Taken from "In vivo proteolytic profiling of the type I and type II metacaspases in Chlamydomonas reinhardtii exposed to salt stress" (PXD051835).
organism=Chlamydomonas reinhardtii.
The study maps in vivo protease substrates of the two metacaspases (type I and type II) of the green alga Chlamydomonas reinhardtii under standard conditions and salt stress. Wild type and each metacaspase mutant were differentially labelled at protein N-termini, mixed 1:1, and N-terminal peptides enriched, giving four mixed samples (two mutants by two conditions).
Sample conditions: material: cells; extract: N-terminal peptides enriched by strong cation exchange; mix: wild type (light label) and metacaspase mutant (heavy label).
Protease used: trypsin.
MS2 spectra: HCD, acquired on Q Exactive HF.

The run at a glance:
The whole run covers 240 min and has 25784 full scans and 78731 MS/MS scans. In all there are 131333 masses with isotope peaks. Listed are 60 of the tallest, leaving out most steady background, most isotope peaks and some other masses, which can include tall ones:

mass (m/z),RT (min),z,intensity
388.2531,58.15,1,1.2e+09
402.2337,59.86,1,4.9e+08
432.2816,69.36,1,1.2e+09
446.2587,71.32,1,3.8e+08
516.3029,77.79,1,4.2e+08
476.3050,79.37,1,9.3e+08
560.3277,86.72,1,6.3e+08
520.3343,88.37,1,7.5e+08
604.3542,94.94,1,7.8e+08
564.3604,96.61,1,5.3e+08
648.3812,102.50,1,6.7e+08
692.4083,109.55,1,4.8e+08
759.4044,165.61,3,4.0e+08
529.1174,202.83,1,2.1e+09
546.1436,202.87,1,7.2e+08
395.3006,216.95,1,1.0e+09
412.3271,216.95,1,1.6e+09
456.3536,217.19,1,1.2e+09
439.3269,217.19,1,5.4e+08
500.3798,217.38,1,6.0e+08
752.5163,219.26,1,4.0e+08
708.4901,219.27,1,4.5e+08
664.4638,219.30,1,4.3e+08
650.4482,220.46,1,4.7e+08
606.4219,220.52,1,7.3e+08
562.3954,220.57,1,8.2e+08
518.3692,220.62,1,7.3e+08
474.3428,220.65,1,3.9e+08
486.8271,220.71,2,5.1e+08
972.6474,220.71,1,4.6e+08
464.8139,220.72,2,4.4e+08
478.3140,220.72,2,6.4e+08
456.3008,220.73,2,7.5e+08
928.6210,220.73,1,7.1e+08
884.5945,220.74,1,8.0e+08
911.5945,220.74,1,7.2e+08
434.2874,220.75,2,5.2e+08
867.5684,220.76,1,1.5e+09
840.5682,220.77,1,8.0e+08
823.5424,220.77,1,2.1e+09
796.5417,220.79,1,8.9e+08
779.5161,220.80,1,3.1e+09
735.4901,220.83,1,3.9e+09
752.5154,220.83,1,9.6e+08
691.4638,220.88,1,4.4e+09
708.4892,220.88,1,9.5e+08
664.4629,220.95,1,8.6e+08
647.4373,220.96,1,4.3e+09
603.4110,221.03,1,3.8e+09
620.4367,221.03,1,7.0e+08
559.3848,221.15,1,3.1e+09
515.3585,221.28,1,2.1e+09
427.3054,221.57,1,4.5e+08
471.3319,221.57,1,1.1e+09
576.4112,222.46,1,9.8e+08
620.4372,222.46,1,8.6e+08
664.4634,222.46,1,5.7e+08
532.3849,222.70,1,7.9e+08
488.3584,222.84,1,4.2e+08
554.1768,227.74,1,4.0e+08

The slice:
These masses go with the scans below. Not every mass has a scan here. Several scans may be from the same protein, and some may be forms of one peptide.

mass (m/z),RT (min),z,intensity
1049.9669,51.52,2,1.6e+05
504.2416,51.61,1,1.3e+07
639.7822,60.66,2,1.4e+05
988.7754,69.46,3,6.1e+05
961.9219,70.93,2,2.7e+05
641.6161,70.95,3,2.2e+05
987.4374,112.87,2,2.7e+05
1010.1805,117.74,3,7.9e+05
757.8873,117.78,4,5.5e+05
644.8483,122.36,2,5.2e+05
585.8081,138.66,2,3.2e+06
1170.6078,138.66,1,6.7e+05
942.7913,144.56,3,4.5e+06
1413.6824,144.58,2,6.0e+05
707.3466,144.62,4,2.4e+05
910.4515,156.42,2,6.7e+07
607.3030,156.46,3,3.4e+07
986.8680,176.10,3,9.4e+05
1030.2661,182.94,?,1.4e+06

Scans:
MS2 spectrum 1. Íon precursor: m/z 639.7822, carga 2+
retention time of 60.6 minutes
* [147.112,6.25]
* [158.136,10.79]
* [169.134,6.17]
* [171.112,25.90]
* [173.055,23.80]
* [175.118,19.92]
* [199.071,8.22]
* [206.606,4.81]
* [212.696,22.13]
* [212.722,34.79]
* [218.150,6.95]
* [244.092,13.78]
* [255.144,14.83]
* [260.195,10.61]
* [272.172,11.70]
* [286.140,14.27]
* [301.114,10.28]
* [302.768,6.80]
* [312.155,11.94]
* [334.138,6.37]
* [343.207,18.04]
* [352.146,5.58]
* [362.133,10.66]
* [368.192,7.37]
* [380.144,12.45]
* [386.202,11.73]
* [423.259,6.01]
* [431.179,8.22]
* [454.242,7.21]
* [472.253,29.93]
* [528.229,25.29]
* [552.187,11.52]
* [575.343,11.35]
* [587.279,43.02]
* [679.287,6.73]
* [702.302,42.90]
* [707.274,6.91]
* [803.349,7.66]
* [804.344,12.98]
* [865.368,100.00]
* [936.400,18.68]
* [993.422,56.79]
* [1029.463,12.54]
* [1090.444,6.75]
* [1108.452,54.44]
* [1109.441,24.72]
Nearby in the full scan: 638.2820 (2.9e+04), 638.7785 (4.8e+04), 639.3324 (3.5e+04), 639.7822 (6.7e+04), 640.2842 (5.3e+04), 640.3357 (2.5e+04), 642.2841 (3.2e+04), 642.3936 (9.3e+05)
Annotation:
y7	865.37
y9	993.42
y10	1108.45
y5	587.28
y6	702.30
y4	472.25
b2	171.11
DG internal	173.06
y1	175.12
y8	936.40
y3	343.21
y2-NH3	255.14
b3	286.14
DGA internal	244.09
y2	272.17
y4-H2O	454.24
y10-H2O	1090.44
Peptide call: GLDGAYDDEAPR (confidence 0.99)
Protein: Uncharacterized protein (CHLRE_12g503250v5, A0A2K3D339)

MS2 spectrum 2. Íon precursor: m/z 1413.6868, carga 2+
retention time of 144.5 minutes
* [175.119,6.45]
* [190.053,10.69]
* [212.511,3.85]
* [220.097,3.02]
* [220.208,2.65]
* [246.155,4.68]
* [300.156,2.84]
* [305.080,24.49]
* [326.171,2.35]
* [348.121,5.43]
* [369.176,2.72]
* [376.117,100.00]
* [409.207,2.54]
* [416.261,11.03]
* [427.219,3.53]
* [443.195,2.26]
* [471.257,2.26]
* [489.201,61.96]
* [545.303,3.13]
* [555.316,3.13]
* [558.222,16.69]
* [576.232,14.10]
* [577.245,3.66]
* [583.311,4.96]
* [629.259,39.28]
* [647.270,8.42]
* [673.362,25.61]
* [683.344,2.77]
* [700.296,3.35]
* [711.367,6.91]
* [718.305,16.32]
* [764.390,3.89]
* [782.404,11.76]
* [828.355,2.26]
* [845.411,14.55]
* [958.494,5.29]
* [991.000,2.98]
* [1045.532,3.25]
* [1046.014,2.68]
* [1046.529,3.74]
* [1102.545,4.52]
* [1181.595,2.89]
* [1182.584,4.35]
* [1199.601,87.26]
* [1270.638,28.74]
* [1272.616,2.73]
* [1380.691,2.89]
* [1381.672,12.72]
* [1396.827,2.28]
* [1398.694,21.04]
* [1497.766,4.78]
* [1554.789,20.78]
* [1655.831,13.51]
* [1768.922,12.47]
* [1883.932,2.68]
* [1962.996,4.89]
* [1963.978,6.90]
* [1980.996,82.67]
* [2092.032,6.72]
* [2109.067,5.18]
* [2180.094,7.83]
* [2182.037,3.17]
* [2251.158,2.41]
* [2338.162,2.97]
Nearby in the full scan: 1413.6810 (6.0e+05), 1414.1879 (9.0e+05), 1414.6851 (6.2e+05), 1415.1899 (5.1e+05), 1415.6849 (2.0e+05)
Annotation:
b3	376.12
y12	1199.60
y20	1981.00
b4	489.20
b6-H2O	629.26
y13	1270.64
y6	673.36
b2	305.08
y14	1398.69
y16	1554.79
b5-H2O	558.22
b7	718.31
y8	845.41
b5	576.23
y17	1655.83
y14-NH3	1381.67
y18	1768.92
y4	416.26
b1	190.05
b6	647.27
y22	2180.09
y21-NH3	2092.03
y1	175.12
a3	348.12
y9	958.49
y21	2109.07
PDLTGV internal	583.31
y20-H2O	1963.00
y15	1497.77
y2	246.16
y11	1102.55
y12-NH3	1182.58
y10 iso1	1046.53
PDLT internal	427.22
b7-H2O	700.30
y10	1045.53
y5	545.30
y20(2+)	991.00
y24	2338.16
y12-H2O	1181.60
y14-H2O	1380.69
DAL internal	300.16
y19	1883.93
PDL internal	326.17
b8-H2O	828.36
Peptide call: (ac)-M(ox)DALSAAQPDLTGVQAPGSLGDQEGLAR (confidence 0.99)
Protein: RRM domain-containing protein (CHLRE_04g219950v5, A0A2K3DU90)

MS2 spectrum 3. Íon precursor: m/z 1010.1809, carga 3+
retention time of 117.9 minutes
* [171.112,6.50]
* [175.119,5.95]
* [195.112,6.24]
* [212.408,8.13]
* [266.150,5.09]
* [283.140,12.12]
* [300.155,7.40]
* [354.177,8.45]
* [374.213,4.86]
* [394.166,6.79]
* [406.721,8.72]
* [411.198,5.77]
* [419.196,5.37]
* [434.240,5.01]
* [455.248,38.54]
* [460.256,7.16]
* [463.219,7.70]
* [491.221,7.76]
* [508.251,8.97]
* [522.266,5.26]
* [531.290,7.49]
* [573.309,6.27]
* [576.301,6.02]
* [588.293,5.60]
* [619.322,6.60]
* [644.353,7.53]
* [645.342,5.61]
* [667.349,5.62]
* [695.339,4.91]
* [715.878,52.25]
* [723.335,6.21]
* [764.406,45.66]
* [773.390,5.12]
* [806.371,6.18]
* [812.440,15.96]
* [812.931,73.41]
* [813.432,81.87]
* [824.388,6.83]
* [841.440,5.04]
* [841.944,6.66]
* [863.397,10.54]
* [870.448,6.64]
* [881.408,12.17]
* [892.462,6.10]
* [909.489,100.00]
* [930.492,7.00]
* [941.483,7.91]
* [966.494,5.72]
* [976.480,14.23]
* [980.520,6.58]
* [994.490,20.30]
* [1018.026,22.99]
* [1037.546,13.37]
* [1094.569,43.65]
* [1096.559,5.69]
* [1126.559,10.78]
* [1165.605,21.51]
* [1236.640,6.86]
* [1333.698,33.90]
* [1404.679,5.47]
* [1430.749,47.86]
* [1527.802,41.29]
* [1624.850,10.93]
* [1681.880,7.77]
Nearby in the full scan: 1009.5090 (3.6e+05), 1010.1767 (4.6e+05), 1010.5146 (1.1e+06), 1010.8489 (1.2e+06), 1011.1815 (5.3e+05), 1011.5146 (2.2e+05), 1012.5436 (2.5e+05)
Annotation:
y9	909.49
y18(2+) iso1	813.43
y18(2+)	812.93
y16(2+)	715.88
y16	1430.75
y17(2+)	764.41
y12	1094.57
y17	1527.80
y9(2+)	455.25
y15	1333.70
y23(2+)	1018.03
y13	1165.61
b9	994.49
y8	812.44
b9-H2O	976.48
y11	1037.55
b8	881.41
PAN internal	283.14
y18	1624.85
b8-H2O	863.40
PANAGP internal	508.25
y8(2+)	406.72
PANA internal	354.18
y19	1681.88
b4	463.22
y6	644.35
PPPPAA internal	531.29
b3	300.16
PPPPA internal	460.26
b9-CH4SO	930.49
y14	1236.64
b7	824.39
y19(2+) iso1	841.94
y10	980.52
b2	171.11
y5	573.31
PP internal	195.11
b6	723.34
b7-H2O	806.37
y9-NH3	892.46
b5	576.30
y1	175.12
PANAG internal	411.20
a9	966.49
y15(2+)	667.35
b14	1404.68
LM(ox)TG internal	419.20
PPA internal	266.15
y19(2+)	841.44
PPPAA internal	434.24
a6	695.34
y3	374.21
Peptide call: AVEYLM(ox)TGIPANAGPPPPAAGGAPPAAAQAQR (confidence 0.99)
Protein: Ubiquitin receptor RAD23 (CHLRE_08g366400v5, A0A2K3DGX6)

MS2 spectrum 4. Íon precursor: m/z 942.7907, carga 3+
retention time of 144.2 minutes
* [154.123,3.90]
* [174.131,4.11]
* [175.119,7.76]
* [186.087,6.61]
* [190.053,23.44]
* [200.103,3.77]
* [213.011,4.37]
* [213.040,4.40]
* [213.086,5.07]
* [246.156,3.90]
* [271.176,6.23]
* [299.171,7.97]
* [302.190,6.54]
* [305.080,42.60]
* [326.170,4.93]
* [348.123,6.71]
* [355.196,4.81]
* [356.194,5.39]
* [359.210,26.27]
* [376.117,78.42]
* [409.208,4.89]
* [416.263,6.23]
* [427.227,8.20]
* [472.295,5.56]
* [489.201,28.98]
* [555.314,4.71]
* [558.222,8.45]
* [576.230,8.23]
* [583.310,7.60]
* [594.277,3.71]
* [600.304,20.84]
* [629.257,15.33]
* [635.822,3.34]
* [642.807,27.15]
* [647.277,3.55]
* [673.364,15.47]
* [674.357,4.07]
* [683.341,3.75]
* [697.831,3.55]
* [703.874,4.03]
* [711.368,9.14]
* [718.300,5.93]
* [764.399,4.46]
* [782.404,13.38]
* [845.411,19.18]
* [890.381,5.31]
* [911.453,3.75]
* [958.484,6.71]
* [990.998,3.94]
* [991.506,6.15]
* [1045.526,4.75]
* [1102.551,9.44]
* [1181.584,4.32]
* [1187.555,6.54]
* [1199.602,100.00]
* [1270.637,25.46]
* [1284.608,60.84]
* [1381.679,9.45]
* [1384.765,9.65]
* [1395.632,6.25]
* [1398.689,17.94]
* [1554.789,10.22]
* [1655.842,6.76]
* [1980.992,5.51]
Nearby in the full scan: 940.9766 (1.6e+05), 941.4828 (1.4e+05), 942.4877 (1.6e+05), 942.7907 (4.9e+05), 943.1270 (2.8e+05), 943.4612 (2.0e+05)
The same neutral mass as scan 2, at another charge and at about the same time. Shared peaks include that scan's y11, y12, y13, y14, y16, y17, y20 and y20(2+).
Annotation:
y12	1199.60
b3	376.12
b2	305.08
b4	489.20
y13	1270.64
b1	190.05
y12(2+)	600.30
y8	845.41
y14	1398.69
y6	673.36
b6-H2O	629.26
y16	1554.79
y14-NH3	1381.68
y11	1102.55
b5-H2O	558.22
b5	576.23
VQA internal	299.17
y1	175.12
PDLTGV internal	583.31
y17	1655.84
a3	348.12
y9	958.48
y4	416.26
y20(2+) iso1	991.51
b7	718.30
y20	1980.99
GVQA internal	356.19
PD internal	213.09
PDL internal	326.17
PGSL internal	355.20
y10	1045.53
y12-H2O	1181.58
y20(2+)	991.00
y2	246.16
AQ internal	200.10
b6	647.28
y13(2+)	635.82
Peptide call: (ac)-M(ox)DALSAAQPDLTGVQAPGSLGDQEGLAR (confidence 0.99)
Protein: RRM domain-containing protein (CHLRE_04g219950v5, A0A2K3DU90)

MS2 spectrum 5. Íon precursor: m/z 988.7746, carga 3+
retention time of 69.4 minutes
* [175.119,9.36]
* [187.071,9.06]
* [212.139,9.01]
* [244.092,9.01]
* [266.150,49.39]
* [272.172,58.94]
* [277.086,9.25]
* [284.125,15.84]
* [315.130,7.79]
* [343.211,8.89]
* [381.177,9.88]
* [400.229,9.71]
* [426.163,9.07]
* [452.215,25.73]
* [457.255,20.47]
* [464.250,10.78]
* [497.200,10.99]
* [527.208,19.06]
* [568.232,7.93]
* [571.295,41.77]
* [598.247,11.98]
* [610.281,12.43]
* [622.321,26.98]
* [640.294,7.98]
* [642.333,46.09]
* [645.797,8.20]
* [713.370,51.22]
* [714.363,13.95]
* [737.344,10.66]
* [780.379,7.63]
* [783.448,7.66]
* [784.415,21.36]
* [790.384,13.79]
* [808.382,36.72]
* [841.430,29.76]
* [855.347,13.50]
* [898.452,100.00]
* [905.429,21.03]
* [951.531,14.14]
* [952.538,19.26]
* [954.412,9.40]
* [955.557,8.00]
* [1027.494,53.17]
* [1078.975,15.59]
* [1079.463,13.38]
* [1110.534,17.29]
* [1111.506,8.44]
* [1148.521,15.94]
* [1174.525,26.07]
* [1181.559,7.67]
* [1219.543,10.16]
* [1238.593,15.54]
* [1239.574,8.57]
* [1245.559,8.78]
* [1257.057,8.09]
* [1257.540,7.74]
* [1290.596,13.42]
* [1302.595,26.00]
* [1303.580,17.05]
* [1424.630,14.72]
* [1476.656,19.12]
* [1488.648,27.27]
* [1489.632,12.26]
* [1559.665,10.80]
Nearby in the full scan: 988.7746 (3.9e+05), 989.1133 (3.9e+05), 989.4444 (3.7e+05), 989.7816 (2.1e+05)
Annotation:
y11	898.45
y2	272.17
y12	1027.49
y8	713.37
APP internal	266.15
y7	642.33
y6	571.30
b9	808.38
y10	841.43
y17	1488.65
y13	1174.53
y15	1302.60
b5	452.22
y9	784.42
b10	905.43
y5	457.26
b17	1476.66
PADGGE internal	527.21
y13-CH4SO	1110.53
b13	1148.52
b3	284.13
y25(2+)	1078.98
y15-CH4SO	1238.59
b9-H2O	790.38
y18	1559.67
PPAPT internal	464.25
b8	737.34
b4	381.18
y4	400.23
y1	175.12
M(ox)E internal	277.09
b2	187.07
ADG internal	244.09
y3	343.21
y14	1245.56
y29(2+)	1257.06
GGEA internal	315.13
y14-CH4SO	1181.56
Peptide call: DAPPAPTSAPADGGEAAGEGAM(ox)EGGAAANGGAPR (confidence 0.99)
Protein: PPM-type phosphatase domain-containing protein (CHLRE_03g201400v5, A0A2K3DZC7)

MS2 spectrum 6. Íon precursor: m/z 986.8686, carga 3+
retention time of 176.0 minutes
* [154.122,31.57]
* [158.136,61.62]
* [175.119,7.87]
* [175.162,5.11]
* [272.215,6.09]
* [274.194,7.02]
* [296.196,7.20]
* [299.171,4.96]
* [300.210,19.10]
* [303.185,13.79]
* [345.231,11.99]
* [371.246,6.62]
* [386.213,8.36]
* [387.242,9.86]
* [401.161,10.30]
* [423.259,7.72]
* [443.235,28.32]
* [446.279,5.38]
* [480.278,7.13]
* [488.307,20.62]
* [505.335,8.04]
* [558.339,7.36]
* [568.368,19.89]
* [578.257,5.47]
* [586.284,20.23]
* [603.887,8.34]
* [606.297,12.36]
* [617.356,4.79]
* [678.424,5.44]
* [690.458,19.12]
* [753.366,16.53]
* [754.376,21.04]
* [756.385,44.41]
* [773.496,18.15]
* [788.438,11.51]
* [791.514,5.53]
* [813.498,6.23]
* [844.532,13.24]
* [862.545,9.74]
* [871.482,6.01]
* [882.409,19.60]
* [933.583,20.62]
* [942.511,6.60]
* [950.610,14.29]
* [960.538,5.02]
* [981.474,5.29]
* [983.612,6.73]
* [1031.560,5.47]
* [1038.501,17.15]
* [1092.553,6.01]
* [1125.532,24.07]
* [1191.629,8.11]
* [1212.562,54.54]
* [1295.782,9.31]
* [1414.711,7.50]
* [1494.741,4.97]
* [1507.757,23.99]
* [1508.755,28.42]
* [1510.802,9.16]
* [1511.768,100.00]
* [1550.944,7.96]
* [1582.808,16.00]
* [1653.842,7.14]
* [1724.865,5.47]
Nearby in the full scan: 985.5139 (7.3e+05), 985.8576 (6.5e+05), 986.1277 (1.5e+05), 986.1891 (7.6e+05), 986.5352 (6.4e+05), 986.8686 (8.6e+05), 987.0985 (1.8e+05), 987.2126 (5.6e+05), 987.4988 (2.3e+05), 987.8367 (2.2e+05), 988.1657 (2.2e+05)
Annotation: no ion series assigned
Peptide call: unidentified

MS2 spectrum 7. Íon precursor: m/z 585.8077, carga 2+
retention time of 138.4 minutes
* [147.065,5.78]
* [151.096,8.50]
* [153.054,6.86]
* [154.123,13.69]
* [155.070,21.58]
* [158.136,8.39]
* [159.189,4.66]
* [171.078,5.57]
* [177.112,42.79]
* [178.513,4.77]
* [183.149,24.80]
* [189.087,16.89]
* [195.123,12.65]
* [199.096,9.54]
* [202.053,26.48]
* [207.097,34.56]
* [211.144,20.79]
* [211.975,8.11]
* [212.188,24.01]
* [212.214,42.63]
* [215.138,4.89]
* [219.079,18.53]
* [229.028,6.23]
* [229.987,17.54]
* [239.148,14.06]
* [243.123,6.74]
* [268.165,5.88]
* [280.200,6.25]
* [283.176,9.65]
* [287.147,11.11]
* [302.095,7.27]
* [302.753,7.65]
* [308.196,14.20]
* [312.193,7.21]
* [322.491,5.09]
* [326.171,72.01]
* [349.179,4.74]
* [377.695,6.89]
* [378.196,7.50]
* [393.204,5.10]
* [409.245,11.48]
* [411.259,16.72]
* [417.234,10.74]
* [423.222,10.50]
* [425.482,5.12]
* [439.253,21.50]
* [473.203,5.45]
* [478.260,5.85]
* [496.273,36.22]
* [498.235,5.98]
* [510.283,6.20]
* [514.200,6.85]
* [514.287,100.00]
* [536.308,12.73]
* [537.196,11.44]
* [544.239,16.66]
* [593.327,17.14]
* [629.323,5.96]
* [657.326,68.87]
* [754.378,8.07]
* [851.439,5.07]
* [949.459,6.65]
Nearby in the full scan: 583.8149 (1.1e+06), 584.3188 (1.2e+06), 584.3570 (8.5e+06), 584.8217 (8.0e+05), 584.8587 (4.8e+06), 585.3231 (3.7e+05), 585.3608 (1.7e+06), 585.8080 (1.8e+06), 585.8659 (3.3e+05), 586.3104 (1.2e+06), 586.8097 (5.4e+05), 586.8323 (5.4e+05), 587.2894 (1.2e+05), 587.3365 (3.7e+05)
Annotation:
y5	514.29
PLD internal	326.17
b6	657.33
y5-H2O	496.27
y2	207.10
PLDI internal	439.25
b2	219.08
b6-CH4SO	593.33
y2-H2O	189.09
b5	544.24
IPP internal	308.20
PLDIP internal	536.31
PPLT internal	409.25
y4	417.23
DIPP internal	423.22
b7	754.38
PLT internal	312.19
M(ox)PLD internal	473.20
b8	851.44
Peptide call: AM(ox)PLDIPPLTS (confidence 0.99)
Protein: Uncharacterized protein (CHLRE_03g183050v5, A8JH76)

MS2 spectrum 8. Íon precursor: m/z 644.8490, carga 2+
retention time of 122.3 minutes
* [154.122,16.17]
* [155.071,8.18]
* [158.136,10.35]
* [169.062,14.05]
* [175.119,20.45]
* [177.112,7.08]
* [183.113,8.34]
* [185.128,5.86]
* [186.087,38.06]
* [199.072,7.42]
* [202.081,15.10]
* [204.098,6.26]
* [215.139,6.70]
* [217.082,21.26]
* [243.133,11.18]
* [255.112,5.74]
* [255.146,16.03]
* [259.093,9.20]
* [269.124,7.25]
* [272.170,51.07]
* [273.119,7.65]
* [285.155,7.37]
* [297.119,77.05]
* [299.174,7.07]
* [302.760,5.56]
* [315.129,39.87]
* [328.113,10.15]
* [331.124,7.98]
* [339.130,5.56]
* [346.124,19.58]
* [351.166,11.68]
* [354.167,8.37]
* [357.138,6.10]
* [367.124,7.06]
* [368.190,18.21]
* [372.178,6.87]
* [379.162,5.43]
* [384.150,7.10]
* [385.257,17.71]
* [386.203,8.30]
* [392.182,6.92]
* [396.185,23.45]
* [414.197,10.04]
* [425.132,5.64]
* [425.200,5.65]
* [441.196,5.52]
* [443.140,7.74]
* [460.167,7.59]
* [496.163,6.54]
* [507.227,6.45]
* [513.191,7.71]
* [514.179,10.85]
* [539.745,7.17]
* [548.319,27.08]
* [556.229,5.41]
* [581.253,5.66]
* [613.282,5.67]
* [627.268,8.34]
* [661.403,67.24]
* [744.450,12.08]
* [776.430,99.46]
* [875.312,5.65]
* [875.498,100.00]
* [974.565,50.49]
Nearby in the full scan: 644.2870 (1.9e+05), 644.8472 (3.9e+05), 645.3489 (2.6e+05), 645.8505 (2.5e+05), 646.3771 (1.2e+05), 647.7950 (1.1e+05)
Annotation:
y7	875.50
y6	776.43
b3-H2O	297.12
y5	661.40
y2	272.17
y8	974.57
b3	315.13
GQ internal	186.09
y4	548.32
b4-H2O	396.19
y1	175.12
y3	385.26
y2-NH3	255.15
b2-H2O	169.06
b4	414.20
a4	386.20
GQV internal	285.16
DLY internal	392.18
Peptide call: EGQVVDLYIPR (confidence 0.99)
Protein: 40S ribosomal protein S21 (CHLRE_03g203450v5, A8IXG3)

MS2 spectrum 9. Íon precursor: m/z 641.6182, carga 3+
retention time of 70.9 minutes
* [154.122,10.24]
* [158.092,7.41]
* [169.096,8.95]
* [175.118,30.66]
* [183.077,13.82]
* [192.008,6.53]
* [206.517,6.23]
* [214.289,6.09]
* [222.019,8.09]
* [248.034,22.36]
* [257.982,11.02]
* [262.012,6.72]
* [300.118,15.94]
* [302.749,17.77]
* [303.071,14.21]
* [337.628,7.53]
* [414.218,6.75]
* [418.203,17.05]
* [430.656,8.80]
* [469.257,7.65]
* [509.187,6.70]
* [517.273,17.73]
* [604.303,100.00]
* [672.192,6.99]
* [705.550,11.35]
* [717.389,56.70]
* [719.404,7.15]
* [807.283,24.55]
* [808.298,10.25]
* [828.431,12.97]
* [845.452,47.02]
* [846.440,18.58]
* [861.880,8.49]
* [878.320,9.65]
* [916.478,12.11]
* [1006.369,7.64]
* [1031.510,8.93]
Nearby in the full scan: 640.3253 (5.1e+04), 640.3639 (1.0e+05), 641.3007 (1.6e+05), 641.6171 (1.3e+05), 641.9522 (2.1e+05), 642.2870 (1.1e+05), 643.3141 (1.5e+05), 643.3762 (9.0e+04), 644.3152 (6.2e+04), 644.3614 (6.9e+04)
Annotation:
y5	604.30
y6	717.39
y7	845.45
y1	175.12
y4	517.27
y3	418.20
PSD internal	300.12
b2-H2O	183.08
y8	916.48
AP internal	169.10
y9	1031.51
y16(2+)	861.88
y1-NH3	158.09
y7-H2O(2+)	414.22
Peptide call: (ac)-SAPSDGTSM(ox)DAQLSVQDR (confidence 0.99)
Protein: CTLH domain-containing protein (CHLRE_08g382515v5, A0A2K3DI48)

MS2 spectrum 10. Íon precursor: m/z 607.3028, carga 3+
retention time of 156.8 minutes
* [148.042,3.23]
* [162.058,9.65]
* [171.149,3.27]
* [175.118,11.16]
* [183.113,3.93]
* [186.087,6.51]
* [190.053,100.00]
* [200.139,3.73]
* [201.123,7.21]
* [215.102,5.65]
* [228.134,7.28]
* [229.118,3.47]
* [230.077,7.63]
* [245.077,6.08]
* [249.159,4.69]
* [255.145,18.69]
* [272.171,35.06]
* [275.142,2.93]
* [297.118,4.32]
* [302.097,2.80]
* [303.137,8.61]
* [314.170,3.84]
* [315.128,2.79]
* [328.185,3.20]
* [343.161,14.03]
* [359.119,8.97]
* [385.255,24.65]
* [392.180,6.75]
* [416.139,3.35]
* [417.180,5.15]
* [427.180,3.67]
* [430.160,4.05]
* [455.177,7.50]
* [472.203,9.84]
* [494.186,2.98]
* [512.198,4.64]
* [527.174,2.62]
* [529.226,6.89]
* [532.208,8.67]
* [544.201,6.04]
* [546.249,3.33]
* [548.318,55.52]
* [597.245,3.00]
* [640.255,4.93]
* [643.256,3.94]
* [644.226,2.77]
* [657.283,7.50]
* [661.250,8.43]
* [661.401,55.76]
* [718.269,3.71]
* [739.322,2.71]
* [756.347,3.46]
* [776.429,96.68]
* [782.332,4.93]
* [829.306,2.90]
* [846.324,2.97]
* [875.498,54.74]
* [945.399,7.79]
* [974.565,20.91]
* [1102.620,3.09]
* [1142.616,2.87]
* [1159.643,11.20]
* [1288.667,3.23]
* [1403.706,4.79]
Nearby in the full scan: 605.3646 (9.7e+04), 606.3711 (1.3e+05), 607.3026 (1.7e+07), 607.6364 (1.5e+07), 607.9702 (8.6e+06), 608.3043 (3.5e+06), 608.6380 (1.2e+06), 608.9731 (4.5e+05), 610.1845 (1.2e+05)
Relative to scan 8, this peptide measures about 531.20 Da heavier. The peaks in common include scan 8's y1, y2, y3, y4, y5, y6, y7 and y8. Shifted by that mass: that scan's b3 to 846.32 (b7 here), b4 to 945.40 (b8 here).
Annotation:
b1	190.05
y6	776.43
y5	661.40
y4	548.32
y7	875.50
y2	272.17
y3	385.26
y8	974.57
y2-NH3	255.15
IND internal	343.16
y10	1159.64
y1	175.12
INDE internal	472.20
a1	162.06
NDE internal	359.12
b4	532.21
b2	303.14
b5	661.25
b8	945.40
ND internal	230.08
IN internal	228.13
DL-CO internal	201.12
DLY internal	392.18
GQ internal	186.09
DE internal	245.08
VD internal	215.10
b3	417.18
b7-CH4SO	782.33
y12	1403.71
EGQ-H2O internal	297.12
VVD internal	314.17
IN-CO internal	200.14
b6	718.27
DL internal	229.12
NDEG internal	416.14
VDL internal	328.19
y9	1102.62
b7	846.32
a2	275.14
b7-NH3	829.31
y10-NH3	1142.62
DEG internal	302.10
EGQ internal	315.13
b5-NH3	644.23
Peptide call: (ac)-M(ox)INDEGQVVDLYIPR (confidence 0.99)
Protein: 40S ribosomal protein S21 (CHLRE_03g203450v5, A8IXG3)

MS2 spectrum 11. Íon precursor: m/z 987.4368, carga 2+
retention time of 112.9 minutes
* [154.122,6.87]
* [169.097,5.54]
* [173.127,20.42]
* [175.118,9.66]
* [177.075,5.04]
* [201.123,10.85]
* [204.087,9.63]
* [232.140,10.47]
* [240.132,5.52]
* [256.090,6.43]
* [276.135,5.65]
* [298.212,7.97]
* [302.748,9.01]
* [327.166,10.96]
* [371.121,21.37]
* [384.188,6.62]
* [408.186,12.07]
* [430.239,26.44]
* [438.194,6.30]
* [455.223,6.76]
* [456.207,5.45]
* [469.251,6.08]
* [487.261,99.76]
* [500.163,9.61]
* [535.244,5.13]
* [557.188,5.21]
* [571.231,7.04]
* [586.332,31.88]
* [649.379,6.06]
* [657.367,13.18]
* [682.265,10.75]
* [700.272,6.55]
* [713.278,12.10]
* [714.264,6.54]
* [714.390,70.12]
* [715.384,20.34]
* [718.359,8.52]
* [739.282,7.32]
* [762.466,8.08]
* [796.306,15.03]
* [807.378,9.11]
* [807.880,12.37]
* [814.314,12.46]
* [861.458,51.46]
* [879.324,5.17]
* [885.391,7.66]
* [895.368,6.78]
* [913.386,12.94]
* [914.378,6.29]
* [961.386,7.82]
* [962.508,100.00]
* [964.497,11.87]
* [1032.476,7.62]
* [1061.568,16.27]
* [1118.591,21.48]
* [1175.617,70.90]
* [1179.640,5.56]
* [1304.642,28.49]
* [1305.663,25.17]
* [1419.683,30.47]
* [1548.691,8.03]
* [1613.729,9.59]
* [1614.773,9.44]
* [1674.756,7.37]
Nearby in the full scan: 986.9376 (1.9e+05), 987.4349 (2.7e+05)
Annotation: no ion series assigned
Peptide call: unassigned

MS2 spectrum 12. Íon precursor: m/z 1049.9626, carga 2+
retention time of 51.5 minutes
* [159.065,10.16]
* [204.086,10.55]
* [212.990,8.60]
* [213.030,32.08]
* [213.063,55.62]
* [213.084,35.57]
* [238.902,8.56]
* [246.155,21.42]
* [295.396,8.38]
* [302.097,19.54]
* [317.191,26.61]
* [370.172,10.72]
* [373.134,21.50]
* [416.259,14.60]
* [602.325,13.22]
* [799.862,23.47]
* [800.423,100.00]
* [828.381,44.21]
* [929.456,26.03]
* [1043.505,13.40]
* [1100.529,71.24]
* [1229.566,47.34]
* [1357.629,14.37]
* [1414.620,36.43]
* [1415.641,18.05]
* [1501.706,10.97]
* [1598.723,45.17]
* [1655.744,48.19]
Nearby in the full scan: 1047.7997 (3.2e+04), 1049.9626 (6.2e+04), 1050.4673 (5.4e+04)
Annotation:
y8	800.42
y11	1100.53
y17	1655.74
y12	1229.57
y16	1598.72
y17(2+)	828.38
y3	317.19
y9	929.46
y16(2+)	799.86
b4	373.13
y2	246.16
b3	302.10
y4	416.26
y13	1357.63
y10	1043.51
y6	602.33
PSGQ internal	370.17
Peptide call: DADAAGPSGQEGNEPTGEVAAR (confidence 0.99)
Protein: DNA replication licensing factor MCM3 (CHLRE_06g295700v5, A0A2K3DQK9)

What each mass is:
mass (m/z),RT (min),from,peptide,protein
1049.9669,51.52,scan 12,DADAAGPSGQEGNEPTGEVAAR,DNA replication licensing factor MCM3 (A0A2K3DQK9)
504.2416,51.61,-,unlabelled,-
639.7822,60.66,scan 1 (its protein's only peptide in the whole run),GLDGAYDDEAPR,Uncharacterized protein (A0A2K3D339) (rests on one peptide)
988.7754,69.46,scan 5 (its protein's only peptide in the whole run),DAPPAPTSAPADGGEAAGEGAM(ox)EGGAAANGGAPR,PPM-type phosphatase domain-containing protein (A0A2K3DZC7) (rests on one peptide)
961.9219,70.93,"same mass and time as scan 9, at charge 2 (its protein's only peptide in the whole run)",(ac)-SAPSDGTSM(ox)DAQLSVQDR,CTLH domain-containing protein (A0A2K3DI48) (rests on one peptide)
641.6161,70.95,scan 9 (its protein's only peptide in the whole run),(ac)-SAPSDGTSM(ox)DAQLSVQDR,CTLH domain-containing protein (A0A2K3DI48) (rests on one peptide)
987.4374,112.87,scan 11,unlabelled,-
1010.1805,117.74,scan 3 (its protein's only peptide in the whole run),AVEYLM(ox)TGIPANAGPPPPAAGGAPPAAAQAQR,Ubiquitin receptor RAD23 (A0A2K3DGX6) (rests on one peptide)
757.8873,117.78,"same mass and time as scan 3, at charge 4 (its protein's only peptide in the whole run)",AVEYLM(ox)TGIPANAGPPPPAAGGAPPAAAQAQR,Ubiquitin receptor RAD23 (A0A2K3DGX6) (rests on one peptide)
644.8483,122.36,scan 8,EGQVVDLYIPR,40S ribosomal protein S21 (A8IXG3)
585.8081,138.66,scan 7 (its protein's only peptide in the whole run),AM(ox)PLDIPPLTS,Uncharacterized protein (A8JH76) (rests on one peptide)
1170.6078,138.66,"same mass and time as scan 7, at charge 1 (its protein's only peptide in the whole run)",AM(ox)PLDIPPLTS,Uncharacterized protein (A8JH76) (rests on one peptide)
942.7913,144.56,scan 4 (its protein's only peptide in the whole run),(ac)-M(ox)DALSAAQPDLTGVQAPGSLGDQEGLAR,RRM domain-containing protein (A0A2K3DU90) (rests on one peptide)
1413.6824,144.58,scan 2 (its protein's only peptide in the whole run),(ac)-M(ox)DALSAAQPDLTGVQAPGSLGDQEGLAR,RRM domain-containing protein (A0A2K3DU90) (rests on one peptide)
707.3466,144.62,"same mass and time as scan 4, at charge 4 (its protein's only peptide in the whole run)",(ac)-M(ox)DALSAAQPDLTGVQAPGSLGDQEGLAR,RRM domain-containing protein (A0A2K3DU90) (rests on one peptide)
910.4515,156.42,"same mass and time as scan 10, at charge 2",(ac)-M(ox)INDEGQVVDLYIPR,40S ribosomal protein S21 (A8IXG3)
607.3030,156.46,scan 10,(ac)-M(ox)INDEGQVVDLYIPR,40S ribosomal protein S21 (A8IXG3)
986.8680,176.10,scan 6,unlabelled,-
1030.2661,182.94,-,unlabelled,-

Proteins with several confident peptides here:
- Scans 8 and 10: 2 peptides of 40S ribosomal protein S21 (CHLRE_03g203450v5, A8IXG3). These scans cover residues 1-15 of its 82 residues.